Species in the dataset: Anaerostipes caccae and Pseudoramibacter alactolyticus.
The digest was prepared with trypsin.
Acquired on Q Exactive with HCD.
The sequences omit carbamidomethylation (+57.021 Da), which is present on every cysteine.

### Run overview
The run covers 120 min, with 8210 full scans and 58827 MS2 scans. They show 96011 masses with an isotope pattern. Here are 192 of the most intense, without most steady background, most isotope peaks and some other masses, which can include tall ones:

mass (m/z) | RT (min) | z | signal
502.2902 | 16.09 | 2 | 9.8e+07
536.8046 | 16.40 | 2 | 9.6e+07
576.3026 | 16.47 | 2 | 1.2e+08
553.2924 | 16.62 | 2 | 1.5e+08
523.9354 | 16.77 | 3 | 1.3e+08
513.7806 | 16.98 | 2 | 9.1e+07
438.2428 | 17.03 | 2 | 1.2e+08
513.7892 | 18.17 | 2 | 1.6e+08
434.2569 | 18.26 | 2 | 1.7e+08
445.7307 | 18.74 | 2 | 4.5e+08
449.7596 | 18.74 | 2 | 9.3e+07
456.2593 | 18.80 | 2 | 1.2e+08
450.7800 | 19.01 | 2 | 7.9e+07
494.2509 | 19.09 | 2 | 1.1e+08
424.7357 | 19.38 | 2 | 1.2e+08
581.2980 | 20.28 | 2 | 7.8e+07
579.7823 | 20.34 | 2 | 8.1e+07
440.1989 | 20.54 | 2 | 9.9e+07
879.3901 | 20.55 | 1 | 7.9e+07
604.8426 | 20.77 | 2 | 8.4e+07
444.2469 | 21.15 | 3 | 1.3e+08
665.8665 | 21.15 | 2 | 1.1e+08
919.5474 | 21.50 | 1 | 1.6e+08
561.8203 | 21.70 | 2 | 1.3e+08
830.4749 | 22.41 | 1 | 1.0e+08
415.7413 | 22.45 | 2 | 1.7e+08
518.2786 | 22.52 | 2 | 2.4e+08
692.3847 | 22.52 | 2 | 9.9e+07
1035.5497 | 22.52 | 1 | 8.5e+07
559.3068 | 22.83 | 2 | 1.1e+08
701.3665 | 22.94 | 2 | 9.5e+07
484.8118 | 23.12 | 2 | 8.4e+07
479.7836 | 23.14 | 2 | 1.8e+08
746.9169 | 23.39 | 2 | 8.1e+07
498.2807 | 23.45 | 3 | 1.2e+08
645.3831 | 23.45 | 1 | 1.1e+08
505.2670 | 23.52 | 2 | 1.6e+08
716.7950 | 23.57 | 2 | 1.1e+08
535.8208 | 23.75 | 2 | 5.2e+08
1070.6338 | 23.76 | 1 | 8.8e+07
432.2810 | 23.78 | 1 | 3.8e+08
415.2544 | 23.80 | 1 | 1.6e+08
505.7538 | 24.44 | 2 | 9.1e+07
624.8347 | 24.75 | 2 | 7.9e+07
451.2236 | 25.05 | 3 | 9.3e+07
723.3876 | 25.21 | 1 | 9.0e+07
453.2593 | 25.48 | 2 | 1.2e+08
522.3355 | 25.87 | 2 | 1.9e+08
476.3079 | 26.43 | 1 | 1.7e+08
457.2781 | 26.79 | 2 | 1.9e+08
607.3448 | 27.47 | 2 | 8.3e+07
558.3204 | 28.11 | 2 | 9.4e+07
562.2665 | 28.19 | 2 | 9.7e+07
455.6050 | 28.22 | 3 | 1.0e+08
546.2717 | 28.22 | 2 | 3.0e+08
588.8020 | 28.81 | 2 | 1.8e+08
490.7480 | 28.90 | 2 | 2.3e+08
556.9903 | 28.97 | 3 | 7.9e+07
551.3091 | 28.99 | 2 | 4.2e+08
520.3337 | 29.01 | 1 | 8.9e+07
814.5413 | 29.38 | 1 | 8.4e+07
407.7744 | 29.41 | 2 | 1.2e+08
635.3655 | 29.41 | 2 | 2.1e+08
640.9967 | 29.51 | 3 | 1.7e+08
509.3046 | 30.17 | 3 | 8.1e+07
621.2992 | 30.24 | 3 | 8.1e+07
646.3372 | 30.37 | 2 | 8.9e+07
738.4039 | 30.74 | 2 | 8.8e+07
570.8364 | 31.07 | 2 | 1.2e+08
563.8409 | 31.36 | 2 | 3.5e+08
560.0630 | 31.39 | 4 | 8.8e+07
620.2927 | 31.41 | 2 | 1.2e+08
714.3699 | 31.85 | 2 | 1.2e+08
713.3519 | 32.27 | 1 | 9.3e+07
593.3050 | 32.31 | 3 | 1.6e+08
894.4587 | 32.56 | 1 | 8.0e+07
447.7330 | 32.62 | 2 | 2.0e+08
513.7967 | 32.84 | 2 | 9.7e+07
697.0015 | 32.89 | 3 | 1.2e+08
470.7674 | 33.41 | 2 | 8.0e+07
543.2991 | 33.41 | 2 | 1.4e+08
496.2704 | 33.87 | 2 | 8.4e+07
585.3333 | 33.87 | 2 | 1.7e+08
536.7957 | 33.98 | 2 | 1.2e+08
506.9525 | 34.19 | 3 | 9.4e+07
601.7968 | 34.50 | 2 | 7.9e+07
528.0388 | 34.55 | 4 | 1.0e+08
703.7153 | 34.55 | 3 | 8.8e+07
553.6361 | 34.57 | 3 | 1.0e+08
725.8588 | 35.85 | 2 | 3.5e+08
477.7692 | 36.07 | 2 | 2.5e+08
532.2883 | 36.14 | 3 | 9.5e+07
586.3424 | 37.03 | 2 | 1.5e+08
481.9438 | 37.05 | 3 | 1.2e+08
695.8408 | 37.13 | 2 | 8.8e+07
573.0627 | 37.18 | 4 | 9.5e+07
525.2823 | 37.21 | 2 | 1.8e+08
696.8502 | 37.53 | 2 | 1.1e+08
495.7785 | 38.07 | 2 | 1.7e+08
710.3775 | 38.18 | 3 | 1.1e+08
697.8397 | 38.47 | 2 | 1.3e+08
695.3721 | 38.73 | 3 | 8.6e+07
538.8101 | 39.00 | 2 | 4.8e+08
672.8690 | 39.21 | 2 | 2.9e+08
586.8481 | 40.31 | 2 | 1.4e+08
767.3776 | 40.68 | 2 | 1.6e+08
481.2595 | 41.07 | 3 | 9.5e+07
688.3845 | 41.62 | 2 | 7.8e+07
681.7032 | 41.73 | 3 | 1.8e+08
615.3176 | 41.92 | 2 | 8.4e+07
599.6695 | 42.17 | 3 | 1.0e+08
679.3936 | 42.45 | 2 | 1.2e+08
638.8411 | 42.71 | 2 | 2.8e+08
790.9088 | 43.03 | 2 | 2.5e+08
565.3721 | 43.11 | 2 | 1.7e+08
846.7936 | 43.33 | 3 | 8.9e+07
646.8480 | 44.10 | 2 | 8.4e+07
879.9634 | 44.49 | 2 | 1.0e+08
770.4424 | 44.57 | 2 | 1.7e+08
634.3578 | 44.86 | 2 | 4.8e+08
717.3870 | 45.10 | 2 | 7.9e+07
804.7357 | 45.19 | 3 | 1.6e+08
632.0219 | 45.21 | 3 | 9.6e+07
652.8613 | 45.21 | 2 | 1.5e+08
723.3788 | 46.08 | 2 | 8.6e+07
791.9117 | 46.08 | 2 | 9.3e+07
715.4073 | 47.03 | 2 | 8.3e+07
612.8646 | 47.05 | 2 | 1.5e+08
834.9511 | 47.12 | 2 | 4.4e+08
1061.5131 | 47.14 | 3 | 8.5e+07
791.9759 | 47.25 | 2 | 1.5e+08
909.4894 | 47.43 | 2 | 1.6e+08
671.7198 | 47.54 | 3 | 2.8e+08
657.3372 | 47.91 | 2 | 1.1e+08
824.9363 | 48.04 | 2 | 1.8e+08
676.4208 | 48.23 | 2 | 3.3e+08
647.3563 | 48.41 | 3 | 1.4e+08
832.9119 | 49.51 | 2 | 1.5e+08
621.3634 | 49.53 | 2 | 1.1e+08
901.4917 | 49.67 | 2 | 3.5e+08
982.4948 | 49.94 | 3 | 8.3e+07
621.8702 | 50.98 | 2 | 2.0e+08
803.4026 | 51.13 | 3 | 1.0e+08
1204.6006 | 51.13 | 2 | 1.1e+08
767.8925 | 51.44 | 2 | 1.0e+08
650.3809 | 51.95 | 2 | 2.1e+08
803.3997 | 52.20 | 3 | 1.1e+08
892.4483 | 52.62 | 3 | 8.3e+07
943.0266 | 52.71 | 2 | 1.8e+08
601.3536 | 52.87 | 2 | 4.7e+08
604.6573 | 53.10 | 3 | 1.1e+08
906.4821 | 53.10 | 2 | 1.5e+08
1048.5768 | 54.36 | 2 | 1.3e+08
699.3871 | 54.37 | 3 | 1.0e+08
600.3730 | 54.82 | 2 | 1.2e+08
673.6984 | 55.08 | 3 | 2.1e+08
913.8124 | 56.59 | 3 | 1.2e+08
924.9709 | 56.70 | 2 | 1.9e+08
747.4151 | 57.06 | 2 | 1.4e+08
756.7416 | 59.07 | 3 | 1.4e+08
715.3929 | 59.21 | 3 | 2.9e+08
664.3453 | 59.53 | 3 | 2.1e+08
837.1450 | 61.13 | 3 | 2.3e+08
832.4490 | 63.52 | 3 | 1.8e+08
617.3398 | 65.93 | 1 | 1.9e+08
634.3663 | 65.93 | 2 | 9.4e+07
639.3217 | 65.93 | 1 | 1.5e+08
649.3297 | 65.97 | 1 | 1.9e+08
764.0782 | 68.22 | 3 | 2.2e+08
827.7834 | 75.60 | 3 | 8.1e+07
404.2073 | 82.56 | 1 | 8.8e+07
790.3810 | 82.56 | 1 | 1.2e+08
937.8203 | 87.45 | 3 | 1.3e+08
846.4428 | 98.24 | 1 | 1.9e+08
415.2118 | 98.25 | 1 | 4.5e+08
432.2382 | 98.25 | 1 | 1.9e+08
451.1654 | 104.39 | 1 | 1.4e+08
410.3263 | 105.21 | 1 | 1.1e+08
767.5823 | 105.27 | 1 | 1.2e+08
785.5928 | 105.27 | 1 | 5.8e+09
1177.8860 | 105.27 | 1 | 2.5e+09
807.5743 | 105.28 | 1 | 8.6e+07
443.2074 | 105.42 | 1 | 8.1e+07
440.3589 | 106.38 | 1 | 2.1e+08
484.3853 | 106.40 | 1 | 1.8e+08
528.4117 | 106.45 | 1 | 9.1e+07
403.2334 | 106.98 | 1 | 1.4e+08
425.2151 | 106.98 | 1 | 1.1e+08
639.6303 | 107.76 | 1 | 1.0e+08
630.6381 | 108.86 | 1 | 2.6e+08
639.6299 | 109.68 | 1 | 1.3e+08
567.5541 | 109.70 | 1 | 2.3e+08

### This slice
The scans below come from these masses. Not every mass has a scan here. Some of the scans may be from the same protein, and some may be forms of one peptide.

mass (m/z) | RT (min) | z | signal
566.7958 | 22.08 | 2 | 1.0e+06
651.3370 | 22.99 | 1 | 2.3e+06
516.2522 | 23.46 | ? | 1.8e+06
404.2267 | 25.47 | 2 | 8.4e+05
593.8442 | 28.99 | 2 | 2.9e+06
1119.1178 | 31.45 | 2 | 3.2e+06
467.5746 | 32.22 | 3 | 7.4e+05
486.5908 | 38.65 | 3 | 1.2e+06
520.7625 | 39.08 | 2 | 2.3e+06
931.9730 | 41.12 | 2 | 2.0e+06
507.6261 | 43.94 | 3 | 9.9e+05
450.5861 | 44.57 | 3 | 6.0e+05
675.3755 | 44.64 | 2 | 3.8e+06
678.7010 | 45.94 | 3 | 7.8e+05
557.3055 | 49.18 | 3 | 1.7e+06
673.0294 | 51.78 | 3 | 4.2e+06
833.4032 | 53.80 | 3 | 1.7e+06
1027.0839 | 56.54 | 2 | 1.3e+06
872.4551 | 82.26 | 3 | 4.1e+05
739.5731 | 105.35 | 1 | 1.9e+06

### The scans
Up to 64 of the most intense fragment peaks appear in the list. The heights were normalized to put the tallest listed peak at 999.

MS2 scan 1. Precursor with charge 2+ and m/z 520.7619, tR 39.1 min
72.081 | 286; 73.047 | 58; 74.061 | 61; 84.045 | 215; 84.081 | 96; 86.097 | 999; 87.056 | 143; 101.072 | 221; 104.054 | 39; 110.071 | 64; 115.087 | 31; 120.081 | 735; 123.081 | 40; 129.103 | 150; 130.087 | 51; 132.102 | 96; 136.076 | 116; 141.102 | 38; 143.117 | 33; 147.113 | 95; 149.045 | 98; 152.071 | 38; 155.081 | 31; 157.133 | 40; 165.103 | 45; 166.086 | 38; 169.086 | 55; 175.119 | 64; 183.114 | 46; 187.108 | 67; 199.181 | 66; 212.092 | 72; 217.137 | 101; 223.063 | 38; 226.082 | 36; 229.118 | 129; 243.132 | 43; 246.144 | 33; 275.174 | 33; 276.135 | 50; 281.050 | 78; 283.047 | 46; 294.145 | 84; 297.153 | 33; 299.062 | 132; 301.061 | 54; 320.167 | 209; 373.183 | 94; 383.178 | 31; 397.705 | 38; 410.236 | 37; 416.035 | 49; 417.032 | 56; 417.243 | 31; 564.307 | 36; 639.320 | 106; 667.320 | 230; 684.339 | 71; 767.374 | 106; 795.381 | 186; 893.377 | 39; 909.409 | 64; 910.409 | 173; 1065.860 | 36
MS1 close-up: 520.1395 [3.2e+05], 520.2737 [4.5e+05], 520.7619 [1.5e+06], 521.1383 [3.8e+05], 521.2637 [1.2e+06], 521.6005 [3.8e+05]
Best hit: TRDFFQNL
Assignment confidence: 0.98
Alternative assignments: n/a
From: 3-deoxy-7-phosphoheptulonate synthase (aroF, B0MFR6, Anaerostipes caccae)
Marked peaks: y1 (132.102), y2 (246.144), b3 (373.183), b5 (667.320), b6 (795.381), y2-NH3 (229.118), a1 (74.061), Imm-Q-NH3 (84.045), Imm-L/I (86.097), Imm-N (87.056), Imm-Q (101.072), Imm-F (120.081)

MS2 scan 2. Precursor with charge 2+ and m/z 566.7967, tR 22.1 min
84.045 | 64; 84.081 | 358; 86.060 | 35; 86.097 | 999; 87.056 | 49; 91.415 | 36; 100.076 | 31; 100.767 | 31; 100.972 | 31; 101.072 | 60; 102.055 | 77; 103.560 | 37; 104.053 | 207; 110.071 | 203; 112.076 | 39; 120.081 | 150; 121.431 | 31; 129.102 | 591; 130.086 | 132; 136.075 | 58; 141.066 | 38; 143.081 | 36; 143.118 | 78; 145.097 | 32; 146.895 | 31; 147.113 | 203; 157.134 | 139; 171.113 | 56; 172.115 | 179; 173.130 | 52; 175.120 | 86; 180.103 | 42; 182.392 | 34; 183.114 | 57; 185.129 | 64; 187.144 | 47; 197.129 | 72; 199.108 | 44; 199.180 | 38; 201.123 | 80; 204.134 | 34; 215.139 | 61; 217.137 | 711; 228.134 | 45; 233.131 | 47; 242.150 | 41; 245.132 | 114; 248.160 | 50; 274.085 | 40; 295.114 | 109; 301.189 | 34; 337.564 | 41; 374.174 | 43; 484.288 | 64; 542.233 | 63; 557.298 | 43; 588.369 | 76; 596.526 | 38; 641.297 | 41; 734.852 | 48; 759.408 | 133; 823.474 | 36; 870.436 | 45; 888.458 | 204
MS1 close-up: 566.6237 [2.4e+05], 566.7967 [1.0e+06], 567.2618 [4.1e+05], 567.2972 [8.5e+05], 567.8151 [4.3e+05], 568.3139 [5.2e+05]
Best hit: MIEFQHVTK
Assignment confidence: 0.99
Alternative assignments: n/a
From: Quaternary amine transport ATP-binding protein (proV, B0MJK1, Anaerostipes caccae)
Marked peaks: y1 (147.113), y2 (248.160), y4 (484.288), y6 (759.408), y7 (888.458), b2 (245.132), b3 (374.174), y1-H2O (129.102), y1-NH3 (130.086), a2 (217.137), internal-VT-CO (173.130), internal-VT-H2O (183.114), internal-VT (201.123), internal-EFQH (542.233), Imm-E-H2O (84.045), Imm-K-NH3 (84.081), Imm-L/I (86.097), Imm-Q (101.072), Imm-E (102.055), Imm-M (104.053), Imm-H (110.071), Imm-F (120.081)

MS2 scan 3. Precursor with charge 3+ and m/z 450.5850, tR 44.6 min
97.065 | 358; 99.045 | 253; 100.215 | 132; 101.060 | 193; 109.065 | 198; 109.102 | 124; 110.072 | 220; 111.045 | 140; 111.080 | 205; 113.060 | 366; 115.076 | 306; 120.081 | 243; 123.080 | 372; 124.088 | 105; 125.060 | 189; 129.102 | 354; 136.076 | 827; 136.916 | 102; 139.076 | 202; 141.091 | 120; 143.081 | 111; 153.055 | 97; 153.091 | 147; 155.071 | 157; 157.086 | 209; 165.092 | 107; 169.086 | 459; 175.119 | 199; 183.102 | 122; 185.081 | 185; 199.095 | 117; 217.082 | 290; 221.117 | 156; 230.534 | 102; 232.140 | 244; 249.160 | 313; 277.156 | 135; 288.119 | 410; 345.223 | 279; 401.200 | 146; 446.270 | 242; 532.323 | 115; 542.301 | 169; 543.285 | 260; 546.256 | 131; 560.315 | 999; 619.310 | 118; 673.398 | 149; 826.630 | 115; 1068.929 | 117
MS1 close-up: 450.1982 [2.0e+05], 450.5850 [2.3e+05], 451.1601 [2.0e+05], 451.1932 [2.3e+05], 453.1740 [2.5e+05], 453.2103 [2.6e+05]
Best hit: YLSEALINTLGR
Assignment confidence: 0.99
Alternative assignments: n/a
From: Putative 3-oxoacyl-(Acyl carrier protein) synthase III (HMP0721_1939, E6MIV4, Pseudoramibacter alactolyticus)
Marked peaks: y1 (175.119), y2 (232.140), y3 (345.223), y4 (446.270), y5 (560.315), y6 (673.398), b2 (277.156), y5-H2O (542.301), y5-NH3 (543.285), b5-H2O (546.256), a2 (249.160), internal-SEA (288.119), internal-LSEA (401.200), Imm-Y (136.076)

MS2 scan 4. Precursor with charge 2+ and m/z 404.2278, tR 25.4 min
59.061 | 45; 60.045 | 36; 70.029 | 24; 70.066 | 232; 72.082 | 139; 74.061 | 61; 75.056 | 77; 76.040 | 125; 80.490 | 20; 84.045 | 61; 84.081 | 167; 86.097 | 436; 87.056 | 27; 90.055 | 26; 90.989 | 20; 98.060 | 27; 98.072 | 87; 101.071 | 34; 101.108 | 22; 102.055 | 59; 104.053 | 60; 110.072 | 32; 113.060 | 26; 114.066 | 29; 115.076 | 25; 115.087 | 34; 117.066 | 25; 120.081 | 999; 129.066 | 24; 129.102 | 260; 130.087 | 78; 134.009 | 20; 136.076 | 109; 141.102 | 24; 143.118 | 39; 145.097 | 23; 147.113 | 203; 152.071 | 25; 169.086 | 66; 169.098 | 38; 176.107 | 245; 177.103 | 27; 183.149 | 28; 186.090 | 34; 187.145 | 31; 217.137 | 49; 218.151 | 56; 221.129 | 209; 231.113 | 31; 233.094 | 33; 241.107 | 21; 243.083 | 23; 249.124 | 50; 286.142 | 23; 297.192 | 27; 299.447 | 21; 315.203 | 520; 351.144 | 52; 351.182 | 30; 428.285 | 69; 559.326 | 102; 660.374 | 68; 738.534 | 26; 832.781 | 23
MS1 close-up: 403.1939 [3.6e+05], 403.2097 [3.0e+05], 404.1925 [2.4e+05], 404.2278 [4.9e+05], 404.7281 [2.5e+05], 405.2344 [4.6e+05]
Best hit: FTMLPAK
Assignment confidence: 0.99
Alternative assignments: n/a
From: Putative 3-oxoacyl-(Acyl carrier protein) synthase III (HMP0721_1939, E6MIV4, Pseudoramibacter alactolyticus)
Marked peaks: y1 (147.113), y2 (218.151), y3 (315.203), y4 (428.285), y5 (559.326), y6 (660.374), b2 (249.124), y1-H2O (129.102), y1-NH3 (130.087), y3-H2O (297.192), b2-H2O (231.113), a2 (221.129), internal-PA-CO (141.102), internal-PA (169.098), internal-TM (233.094), Imm-P (70.066), Imm-T (74.061), Imm-K-NH3 (84.081), Imm-L/I (86.097), Imm-K (101.108), Imm-M (104.053), Imm-F (120.081)

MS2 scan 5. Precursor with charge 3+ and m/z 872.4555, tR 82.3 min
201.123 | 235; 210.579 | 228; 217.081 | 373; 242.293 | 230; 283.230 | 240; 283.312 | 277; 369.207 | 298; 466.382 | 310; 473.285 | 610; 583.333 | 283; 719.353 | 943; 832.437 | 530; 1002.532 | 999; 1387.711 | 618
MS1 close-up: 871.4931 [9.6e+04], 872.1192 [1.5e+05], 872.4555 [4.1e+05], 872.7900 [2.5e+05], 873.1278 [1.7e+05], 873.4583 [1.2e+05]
Best hit: TDVVTAEGLDIIGNDVGLIMDQAVR at M+1
Assignment confidence: 0.90
Alternative assignments: n/a
From: Flavodoxin-like protein (ANACAC_00902, B0MBW2, Anaerostipes caccae)
Marked peaks: y4 (473.285), y6 (719.353), y7 (832.437), y9 (1002.532), y13 (1387.711), b2 (217.081), internal-VT (201.123)

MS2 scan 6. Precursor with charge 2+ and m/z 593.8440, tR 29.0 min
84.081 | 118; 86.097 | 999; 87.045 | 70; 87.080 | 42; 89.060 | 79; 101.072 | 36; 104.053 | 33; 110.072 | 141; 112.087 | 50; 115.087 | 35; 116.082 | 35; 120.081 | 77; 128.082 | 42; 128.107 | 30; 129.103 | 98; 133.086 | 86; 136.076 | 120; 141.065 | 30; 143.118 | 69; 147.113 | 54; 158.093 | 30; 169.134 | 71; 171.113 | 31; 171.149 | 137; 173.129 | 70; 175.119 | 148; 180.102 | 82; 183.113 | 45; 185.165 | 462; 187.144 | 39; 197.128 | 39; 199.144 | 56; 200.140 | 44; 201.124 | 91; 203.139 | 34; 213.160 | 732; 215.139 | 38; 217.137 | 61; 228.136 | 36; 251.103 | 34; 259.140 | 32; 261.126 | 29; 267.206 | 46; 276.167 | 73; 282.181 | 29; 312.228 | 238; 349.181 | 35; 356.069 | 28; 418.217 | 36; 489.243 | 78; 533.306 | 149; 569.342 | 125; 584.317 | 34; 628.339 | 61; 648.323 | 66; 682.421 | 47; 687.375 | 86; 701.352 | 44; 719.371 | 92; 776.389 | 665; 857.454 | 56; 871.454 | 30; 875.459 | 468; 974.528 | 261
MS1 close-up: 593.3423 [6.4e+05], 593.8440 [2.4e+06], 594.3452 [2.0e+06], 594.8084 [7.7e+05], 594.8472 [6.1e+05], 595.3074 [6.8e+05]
Best hit: VLVVGADAISSR
Assignment confidence: 0.99
Alternative assignments: n/a
From: Putative 3-oxoacyl-(Acyl carrier protein) synthase III (HMP0721_1939, E6MIV4, Pseudoramibacter alactolyticus)
Marked peaks: y1 (175.119), y3 (349.181), y5 (533.306), y7 (719.371), y8 (776.389), y9 (875.459), y10 (974.528), b2 (213.160), b3 (312.228), y1-NH3 (158.093), y7-H2O (701.352), y9-H2O (857.454), a2 (185.165), internal-VV-CO (171.149), internal-IS-CO (173.129), internal-IS-H2O (183.113), internal-VV (199.144), internal-IS (201.124), internal-VGA (228.136), Imm-L/I (86.097), Imm-R-NH3 (112.087)

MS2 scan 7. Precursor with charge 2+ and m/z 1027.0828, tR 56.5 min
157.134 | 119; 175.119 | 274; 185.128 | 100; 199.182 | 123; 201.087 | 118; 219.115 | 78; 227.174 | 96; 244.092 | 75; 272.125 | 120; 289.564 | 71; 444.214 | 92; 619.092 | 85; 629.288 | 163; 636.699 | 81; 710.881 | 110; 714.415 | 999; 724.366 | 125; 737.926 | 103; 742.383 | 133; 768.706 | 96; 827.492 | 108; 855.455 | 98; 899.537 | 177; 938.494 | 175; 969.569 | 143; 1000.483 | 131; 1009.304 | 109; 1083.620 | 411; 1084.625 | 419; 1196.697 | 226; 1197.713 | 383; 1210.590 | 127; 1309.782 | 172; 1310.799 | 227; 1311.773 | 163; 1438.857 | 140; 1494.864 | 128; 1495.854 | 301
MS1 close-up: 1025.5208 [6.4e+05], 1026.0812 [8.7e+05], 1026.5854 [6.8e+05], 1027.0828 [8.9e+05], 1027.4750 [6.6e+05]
Best hit: ILSGGEGGALINAAIPLTIDR at M+2
Assignment confidence: 0.90
Alternative assignments: n/a
From: Putative 3-oxoacyl-(Acyl carrier protein) synthase III (HMP0721_1939, E6MIV4, Pseudoramibacter alactolyticus)
Marked peaks: y1 (175.119), y6 (714.415), y7 (827.492), y9 (969.569), y10 (1083.620), y11 (1196.697), y12 (1309.782), y15 (1494.864), b2 (227.174), b10 (855.455), b9-H2O (724.366), a2 (199.182), internal-AL-CO (157.134), internal-AL (185.128), internal-GGE (244.092), y10 M+1 (1084.625)

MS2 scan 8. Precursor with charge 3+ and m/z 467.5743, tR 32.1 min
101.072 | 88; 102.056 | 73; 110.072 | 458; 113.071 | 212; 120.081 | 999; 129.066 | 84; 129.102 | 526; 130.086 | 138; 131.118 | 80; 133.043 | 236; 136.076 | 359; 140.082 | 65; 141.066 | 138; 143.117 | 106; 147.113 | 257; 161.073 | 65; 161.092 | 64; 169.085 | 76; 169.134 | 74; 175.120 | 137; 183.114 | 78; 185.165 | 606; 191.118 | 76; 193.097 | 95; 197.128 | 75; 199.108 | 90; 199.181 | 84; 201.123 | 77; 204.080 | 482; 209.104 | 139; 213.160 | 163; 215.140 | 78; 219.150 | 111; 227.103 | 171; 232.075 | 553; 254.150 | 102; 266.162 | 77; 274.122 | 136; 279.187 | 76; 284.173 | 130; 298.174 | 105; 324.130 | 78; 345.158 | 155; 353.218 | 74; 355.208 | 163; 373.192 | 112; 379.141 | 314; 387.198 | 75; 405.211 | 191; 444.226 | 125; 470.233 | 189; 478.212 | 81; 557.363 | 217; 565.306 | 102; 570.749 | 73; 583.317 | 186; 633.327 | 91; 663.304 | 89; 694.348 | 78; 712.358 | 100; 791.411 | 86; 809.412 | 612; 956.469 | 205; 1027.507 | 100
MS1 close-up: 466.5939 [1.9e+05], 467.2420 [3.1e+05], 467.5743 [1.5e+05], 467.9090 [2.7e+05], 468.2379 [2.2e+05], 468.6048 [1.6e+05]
Best hit: VLCAFPEIDAHK at M+1
Assignment confidence: 0.99
Alternative assignments: n/a
From: Putative 3-oxoacyl-(Acyl carrier protein) synthase III (HMP0721_1939, E6MIV4, Pseudoramibacter alactolyticus)
Marked peaks: y1 (147.113), y2 (284.173), y3 (355.208), y4 (470.233), y5 (583.317), y6 (712.358), y7 (809.412), y7²⁺ (405.211), y8 (956.469), y9 (1027.507), b2 (213.160), b3 (373.192), b4 (444.226), y1-H2O (129.102), y1-NH3 (130.086), y2-H2O (266.162), y5-H2O (565.306), y6-H2O (694.348), y7-H2O (791.411), a2 (185.165), internal-PE-CO (199.108), internal-CA-CO (204.080), internal-AH (209.104), internal-PE (227.103), internal-CA (232.075), internal-LC (274.122), internal-DAH (324.130), internal-LCA (345.158), internal-CAF (379.141), internal-PEIDAH (663.304), Imm-E (102.056), Imm-H (110.072), Imm-F (120.081), Imm-C(cam) (133.043)

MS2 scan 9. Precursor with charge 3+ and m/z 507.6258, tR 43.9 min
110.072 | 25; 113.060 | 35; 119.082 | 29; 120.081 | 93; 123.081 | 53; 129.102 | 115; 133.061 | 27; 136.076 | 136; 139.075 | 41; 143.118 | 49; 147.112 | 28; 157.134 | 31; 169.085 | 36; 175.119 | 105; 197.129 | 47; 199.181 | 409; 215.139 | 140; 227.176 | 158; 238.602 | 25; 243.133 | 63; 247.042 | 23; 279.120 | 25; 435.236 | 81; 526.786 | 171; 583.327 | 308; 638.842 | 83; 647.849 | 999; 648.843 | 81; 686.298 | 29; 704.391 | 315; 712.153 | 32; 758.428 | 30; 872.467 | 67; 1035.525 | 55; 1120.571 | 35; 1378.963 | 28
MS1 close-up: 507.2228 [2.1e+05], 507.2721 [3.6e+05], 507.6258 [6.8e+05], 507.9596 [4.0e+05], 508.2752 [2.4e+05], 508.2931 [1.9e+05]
Best hit: LLEIYNALRPYR
Assignment confidence: 0.99
Alternative assignments: n/a
From: Dehydratase small subunit (HMP0721_1965, E6MIY0, Pseudoramibacter alactolyticus)
Marked peaks: y1 (175.119), y3 (435.236), y8²⁺ (526.786), y9²⁺ (583.327), y10²⁺ (647.849), y11²⁺ (704.391), b2 (227.176), y6-NH3 (758.428), y7-NH3 (872.467), y10-H2O²⁺ (638.842), a2 (199.181), internal-LE-CO (215.139), internal-LE (243.133), Imm-Y (136.076)

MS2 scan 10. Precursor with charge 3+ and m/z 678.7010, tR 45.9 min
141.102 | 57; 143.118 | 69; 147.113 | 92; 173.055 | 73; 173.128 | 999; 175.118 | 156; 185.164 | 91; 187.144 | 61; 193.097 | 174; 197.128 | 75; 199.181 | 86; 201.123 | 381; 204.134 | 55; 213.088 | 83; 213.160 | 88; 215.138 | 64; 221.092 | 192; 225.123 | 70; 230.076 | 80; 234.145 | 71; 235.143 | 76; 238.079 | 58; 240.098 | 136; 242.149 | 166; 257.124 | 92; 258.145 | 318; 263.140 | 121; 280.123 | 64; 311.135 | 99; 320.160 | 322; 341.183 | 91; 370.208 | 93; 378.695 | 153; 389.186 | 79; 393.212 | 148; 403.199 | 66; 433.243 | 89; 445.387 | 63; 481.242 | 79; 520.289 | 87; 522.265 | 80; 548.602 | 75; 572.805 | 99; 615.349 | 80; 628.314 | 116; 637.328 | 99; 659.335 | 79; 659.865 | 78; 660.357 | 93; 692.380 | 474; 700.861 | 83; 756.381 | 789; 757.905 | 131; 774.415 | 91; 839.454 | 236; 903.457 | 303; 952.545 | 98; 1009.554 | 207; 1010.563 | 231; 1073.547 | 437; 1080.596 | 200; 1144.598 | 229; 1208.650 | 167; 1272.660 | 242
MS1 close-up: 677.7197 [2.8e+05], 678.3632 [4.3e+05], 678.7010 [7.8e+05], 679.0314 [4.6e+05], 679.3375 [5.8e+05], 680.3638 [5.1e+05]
Best hit: SIGYVIQQAGLFPHM[Oxidation]TVR at M+1
Assignment confidence: 0.85
Alternative assignments: none of these - 0.15
From: Quaternary amine transport ATP-binding protein (proV, B0MJK1, Anaerostipes caccae)
Marked peaks: y1 (175.118), y4 (522.265), y5 (659.335), y6 (756.381), y6²⁺ (378.695), y7 (903.457), y9 (1073.547), y10 (1144.598), y10²⁺ (572.805), y11 (1272.660), y12²⁺ (700.861), b2 (201.123), b3 (258.145), y6-CH4SO (692.380), y7-CH4SO (839.454), y9-CH4SO (1009.554), y10-CH4SO (1080.596), y11-CH4SO (1208.650), y11-NH3²⁺ (628.314), b4-H2O (403.199), b6-H2O (615.349), a2 (173.128), internal-VI-CO (185.164), internal-GY-CO (193.097), internal-VI (213.160), internal-GY (221.092), internal-YV-CO (235.143), internal-IQ (242.149), internal-QQ (257.124), internal-YV (263.140), internal-GYV (320.160), internal-IQQ (370.208), internal-IGYV (433.243), y9-CH4SO M+1 (1010.563)

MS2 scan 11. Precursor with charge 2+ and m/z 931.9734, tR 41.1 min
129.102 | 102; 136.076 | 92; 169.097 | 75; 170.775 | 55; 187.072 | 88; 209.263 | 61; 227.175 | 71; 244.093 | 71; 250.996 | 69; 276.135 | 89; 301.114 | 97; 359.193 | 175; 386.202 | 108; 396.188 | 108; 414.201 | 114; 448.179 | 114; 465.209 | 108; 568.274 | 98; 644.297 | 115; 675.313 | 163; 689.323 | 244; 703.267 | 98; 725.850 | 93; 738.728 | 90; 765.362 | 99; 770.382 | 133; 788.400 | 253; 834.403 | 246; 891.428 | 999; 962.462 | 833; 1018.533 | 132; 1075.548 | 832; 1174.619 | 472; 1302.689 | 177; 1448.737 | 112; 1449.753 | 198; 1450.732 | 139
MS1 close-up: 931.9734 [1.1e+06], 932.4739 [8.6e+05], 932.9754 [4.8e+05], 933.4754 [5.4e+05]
Best hit: IGGGEFQVIAGPCSIETK
Assignment confidence: 0.90
Alternative assignments: n/a
From: 3-deoxy-7-phosphoheptulonate synthase (aroF, B0MFR6, Anaerostipes caccae)
Marked peaks: y7 (834.403), y8 (891.428), y9 (962.462), y10 (1075.548), y11 (1174.619), y12 (1302.689), y13 (1449.753), b5 (414.201), b7 (689.323), b8 (788.400), y1-H2O (129.102), y3-H2O (359.193), b5-H2O (396.188), b8-H2O (770.382), a5 (386.202), internal-GE (187.072), internal-GGE (244.093), internal-FQ (276.135), internal-GGGE (301.114)

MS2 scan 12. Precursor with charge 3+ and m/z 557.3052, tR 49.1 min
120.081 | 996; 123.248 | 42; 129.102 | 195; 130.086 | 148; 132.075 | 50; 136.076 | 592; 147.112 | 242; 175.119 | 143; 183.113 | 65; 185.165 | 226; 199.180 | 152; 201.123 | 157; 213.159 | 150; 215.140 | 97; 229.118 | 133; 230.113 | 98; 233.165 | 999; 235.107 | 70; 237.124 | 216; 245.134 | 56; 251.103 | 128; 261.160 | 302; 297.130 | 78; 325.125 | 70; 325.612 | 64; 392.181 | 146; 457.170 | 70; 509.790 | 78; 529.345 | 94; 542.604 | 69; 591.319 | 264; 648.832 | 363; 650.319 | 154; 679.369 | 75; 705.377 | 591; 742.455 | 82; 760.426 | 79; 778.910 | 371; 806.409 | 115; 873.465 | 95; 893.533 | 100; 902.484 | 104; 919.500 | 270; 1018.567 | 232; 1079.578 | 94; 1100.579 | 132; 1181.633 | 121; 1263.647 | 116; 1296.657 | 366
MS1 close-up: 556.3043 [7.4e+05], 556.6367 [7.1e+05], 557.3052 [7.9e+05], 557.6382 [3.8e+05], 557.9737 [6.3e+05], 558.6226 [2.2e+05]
Best hit: LFIDYVLRPENYK
Assignment confidence: 0.99
Alternative assignments: n/a
From: ABC transporter, solute-binding protein (ANACAC_00557, B0MAI2, Anaerostipes caccae)
Marked peaks: y1 (147.112), y5 (650.319), y6 (806.409), y7 (919.500), y8 (1018.567), y8²⁺ (509.790), y9 (1181.633), y9²⁺ (591.319), y10 (1296.657), y10²⁺ (648.832), y11²⁺ (705.377), y12²⁺ (778.910), b2 (261.160), y1-H2O (129.102), y1-NH3 (130.086), y7-NH3 (902.484), a2 (233.165), internal-VL-CO (185.165), internal-ID-CO (201.123), internal-VL (213.159), internal-ID (229.118), internal-IDY (392.181), Imm-F (120.081), Imm-Y (136.076)

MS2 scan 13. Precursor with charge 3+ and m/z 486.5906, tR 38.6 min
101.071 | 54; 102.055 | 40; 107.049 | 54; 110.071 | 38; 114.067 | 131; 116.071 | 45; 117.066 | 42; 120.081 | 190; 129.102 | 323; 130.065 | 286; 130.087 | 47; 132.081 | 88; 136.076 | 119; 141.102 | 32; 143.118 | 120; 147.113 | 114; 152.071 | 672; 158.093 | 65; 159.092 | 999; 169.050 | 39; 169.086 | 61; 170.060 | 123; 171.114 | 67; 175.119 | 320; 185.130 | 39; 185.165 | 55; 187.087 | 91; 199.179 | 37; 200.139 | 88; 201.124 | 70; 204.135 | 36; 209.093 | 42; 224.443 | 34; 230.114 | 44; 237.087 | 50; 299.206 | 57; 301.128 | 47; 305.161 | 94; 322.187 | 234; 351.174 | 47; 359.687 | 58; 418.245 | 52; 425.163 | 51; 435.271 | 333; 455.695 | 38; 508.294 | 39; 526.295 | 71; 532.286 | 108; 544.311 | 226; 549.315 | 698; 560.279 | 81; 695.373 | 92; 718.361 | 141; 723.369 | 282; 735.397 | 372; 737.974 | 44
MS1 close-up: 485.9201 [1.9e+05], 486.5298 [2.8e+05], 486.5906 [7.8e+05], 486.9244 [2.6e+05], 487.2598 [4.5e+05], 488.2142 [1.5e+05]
Best hit: unidentified

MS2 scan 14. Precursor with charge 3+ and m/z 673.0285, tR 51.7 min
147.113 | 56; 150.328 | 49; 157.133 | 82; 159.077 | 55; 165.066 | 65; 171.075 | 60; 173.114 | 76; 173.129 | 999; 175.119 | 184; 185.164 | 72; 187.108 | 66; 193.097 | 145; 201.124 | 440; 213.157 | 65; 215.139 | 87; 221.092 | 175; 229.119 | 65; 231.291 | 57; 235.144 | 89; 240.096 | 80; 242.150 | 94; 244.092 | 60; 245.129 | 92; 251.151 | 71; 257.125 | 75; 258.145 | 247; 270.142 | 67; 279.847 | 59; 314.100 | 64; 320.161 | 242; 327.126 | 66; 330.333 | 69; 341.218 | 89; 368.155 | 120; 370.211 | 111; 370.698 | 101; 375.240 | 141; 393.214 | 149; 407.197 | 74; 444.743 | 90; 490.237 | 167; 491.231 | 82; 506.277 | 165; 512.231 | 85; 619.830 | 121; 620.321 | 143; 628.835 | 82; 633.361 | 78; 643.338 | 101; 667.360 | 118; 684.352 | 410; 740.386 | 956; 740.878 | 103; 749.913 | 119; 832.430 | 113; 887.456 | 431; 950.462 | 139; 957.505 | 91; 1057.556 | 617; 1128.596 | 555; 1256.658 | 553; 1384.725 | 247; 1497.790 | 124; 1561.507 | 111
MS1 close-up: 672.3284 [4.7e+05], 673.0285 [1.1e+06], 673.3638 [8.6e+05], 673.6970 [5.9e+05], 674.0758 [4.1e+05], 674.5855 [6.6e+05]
Best hit: SIGYVIQQAGLFPHMTVR
Assignment confidence: 0.99
Alternative assignments: n/a
From: Quaternary amine transport ATP-binding protein (proV, B0MJK1, Anaerostipes caccae)
Marked peaks: y1 (175.119), y3 (375.240), y4 (506.277), y5 (643.338), y6 (740.386), y6²⁺ (370.698), y7 (887.456), y9 (1057.556), y10 (1128.596), y11 (1256.658), y11²⁺ (628.835), y12 (1384.725), y13 (1497.790), b2 (201.124), b3 (258.145), b6 (633.361), y4-NH3²⁺ (245.129), y11-H2O²⁺ (619.830), y11-NH3²⁺ (620.321), y12-NH3²⁺ (684.352), a2 (173.129), precursor-NH3³⁺ (667.360), internal-GY-CO (193.097), internal-GY (221.092), internal-IQ (242.150), internal-QQ (257.125), internal-GYV (320.161), internal-VIQ (341.218), internal-IQQ (370.211)

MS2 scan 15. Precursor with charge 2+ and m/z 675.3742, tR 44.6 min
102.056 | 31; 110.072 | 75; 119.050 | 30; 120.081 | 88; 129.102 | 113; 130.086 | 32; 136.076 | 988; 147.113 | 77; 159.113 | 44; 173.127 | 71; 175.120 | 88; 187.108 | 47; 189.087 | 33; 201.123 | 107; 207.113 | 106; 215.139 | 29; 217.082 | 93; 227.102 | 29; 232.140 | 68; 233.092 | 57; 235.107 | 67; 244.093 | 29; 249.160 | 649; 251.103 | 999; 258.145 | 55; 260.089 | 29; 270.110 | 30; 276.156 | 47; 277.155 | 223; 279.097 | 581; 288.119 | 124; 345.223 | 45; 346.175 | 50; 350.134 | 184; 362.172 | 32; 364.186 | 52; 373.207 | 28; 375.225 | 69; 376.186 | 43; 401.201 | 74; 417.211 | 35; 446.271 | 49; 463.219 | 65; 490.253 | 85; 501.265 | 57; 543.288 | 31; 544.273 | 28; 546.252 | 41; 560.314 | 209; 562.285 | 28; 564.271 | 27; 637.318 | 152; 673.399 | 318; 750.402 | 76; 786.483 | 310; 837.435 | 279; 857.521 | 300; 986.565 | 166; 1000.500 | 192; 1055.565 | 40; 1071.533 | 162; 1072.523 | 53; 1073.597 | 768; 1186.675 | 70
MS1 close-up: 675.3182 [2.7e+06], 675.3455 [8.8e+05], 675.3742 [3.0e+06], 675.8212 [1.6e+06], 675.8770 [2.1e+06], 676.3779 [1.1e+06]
Same neutral mass as scan 3, at another charge and at about the same time. Shared peaks include that scan's b2, y1, y2, y3, y4, y5 and y6.
Best hit: YLSEALINTLGR
Assignment confidence: 0.99
Alternative assignments: n/a
From: Putative 3-oxoacyl-(Acyl carrier protein) synthase III (HMP0721_1939, E6MIV4, Pseudoramibacter alactolyticus)
Marked peaks: y1 (175.120), y2 (232.140), y3 (345.223), y4 (446.271), y5 (560.314), y6 (673.399), y7 (786.483), y8 (857.521), y9 (986.565), y10 (1073.597), y11 (1186.675), b2 (277.155), b3 (364.186), b5 (564.271), y5-NH3 (543.288), b3-H2O (346.175), b5-H2O (546.252), a2 (249.160), internal-LS-CO (173.127), internal-SE-CO (189.087), internal-LS (201.123), internal-TL (215.139), internal-SE (217.082), internal-SEA-H2O (270.110), internal-SEA (288.119), internal-LSEA (401.201), Imm-E (102.056), Imm-Y (136.076)
Apparently also in the isolation window: DYAYSIFDVEK, 2+, precursor 675.32. Ions: y1 (147.113), y2 (276.156), b2 (279.097), b3 (350.134), y3 (375.225), y4 (490.253), y5 (637.318), y6 (750.402), y7 (837.435), y8 (1000.500), y9 (1071.533)

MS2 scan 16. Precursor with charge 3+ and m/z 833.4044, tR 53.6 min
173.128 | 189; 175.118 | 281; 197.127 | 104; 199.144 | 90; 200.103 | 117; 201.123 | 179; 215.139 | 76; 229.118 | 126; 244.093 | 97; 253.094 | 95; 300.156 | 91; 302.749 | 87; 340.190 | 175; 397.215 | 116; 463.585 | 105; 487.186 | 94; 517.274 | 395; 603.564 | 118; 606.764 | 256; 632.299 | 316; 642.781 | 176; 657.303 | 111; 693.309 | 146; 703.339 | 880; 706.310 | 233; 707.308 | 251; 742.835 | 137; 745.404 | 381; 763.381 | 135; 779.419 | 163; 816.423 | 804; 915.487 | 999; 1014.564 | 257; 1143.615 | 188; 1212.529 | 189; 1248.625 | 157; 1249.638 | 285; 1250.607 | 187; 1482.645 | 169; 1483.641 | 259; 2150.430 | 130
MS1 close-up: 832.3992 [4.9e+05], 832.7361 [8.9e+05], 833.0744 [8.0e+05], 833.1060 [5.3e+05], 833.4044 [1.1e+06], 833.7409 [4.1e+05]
Best hit: TVFNHM[Oxidation]FFGDAAGAVVLADVQDR at M+2
Assignment confidence: 0.95
Alternative assignments: TVFNH[Oxidation]MFFGDAAGAVVLADVQDR at M+2 - 0.05
From: Putative 3-oxoacyl-(Acyl carrier protein) synthase III (HMP0721_1939, E6MIV4, Pseudoramibacter alactolyticus)
Marked peaks, assuming the first: y1 (175.118), y4 (517.274), y5 (632.299), y6 (703.339), y7 (816.423), y8 (915.487), y9 (1014.564), b2 (201.123), b5²⁺ (300.156), b10 (1212.529), b10²⁺ (606.764), b13²⁺ (706.310), b14 (1482.645), a2 (173.128), internal-VV (199.144), internal-AAG (200.103), internal-QD (244.093), b14 M+1 (1483.641)

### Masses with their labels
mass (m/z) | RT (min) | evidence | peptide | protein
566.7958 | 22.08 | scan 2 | MIEFQHVTK | proV
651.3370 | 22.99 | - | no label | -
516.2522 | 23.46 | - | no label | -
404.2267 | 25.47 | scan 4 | FTMLPAK | Putative 3-oxoacyl-(Acyl carrier protein) synthase III (E6MIV4)
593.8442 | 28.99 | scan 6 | VLVVGADAISSR | Putative 3-oxoacyl-(Acyl carrier protein) synthase III (E6MIV4)
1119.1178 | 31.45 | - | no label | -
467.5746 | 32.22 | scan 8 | VLCAFPEIDAHK at M+1 | Putative 3-oxoacyl-(Acyl carrier protein) synthase III (E6MIV4)
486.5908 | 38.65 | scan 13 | no label | -
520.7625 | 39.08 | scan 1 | TRDFFQNL | aroF
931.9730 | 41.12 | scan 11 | IGGGEFQVIAGPCSIETK | aroF
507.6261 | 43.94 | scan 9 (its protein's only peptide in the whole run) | LLEIYNALRPYR | Dehydratase small subunit (E6MIY0) (rests on one peptide)
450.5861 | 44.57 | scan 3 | YLSEALINTLGR | Putative 3-oxoacyl-(Acyl carrier protein) synthase III (E6MIV4)
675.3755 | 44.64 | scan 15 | YLSEALINTLGR | Putative 3-oxoacyl-(Acyl carrier protein) synthase III (E6MIV4)
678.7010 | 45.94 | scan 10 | SIGYVIQQAGLFPHM[Oxidation]TVR at M+1 | proV
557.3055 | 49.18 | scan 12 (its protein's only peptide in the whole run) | LFIDYVLRPENYK | ABC transporter, solute-binding protein (B0MAI2) (rests on one peptide)
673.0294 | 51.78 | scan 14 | SIGYVIQQAGLFPHMTVR | proV
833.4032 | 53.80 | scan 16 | TVFNHM[Oxidation]FFGDAAGAVVLADVQDR at M+2 (site uncertain) | Putative 3-oxoacyl-(Acyl carrier protein) synthase III (E6MIV4)
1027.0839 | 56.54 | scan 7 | ILSGGEGGALINAAIPLTIDR at M+2 | Putative 3-oxoacyl-(Acyl carrier protein) synthase III (E6MIV4)
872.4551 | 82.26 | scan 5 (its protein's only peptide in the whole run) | TDVVTAEGLDIIGNDVGLIMDQAVR at M+1 | Flavodoxin-like protein (B0MBW2) (rests on one peptide)
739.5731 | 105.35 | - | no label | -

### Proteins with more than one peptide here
- Scans 1 and 11: 2 peptides of 3-deoxy-7-phosphoheptulonate synthase (aroF, B0MFR6, Anaerostipes caccae). These scans cover residues 90-107 and 328-335 of its 335 residues.
- Scans 2, 10 and 14: 2 peptides of Quaternary amine transport ATP-binding protein (proV, B0MJK1, Anaerostipes caccae). These scans cover residues 1-9 and 76-93 of its 393 residues.
- Scans 3, 4, 6, 7, 8, 15 and 16: 6 peptides of Putative 3-oxoacyl-(Acyl carrier protein) synthase III (HMP0721_1939, E6MIV4, Pseudoramibacter alactolyticus). These scans cover residues 138-156, 162-184, 235-246 and 274-306 of its 338 residues.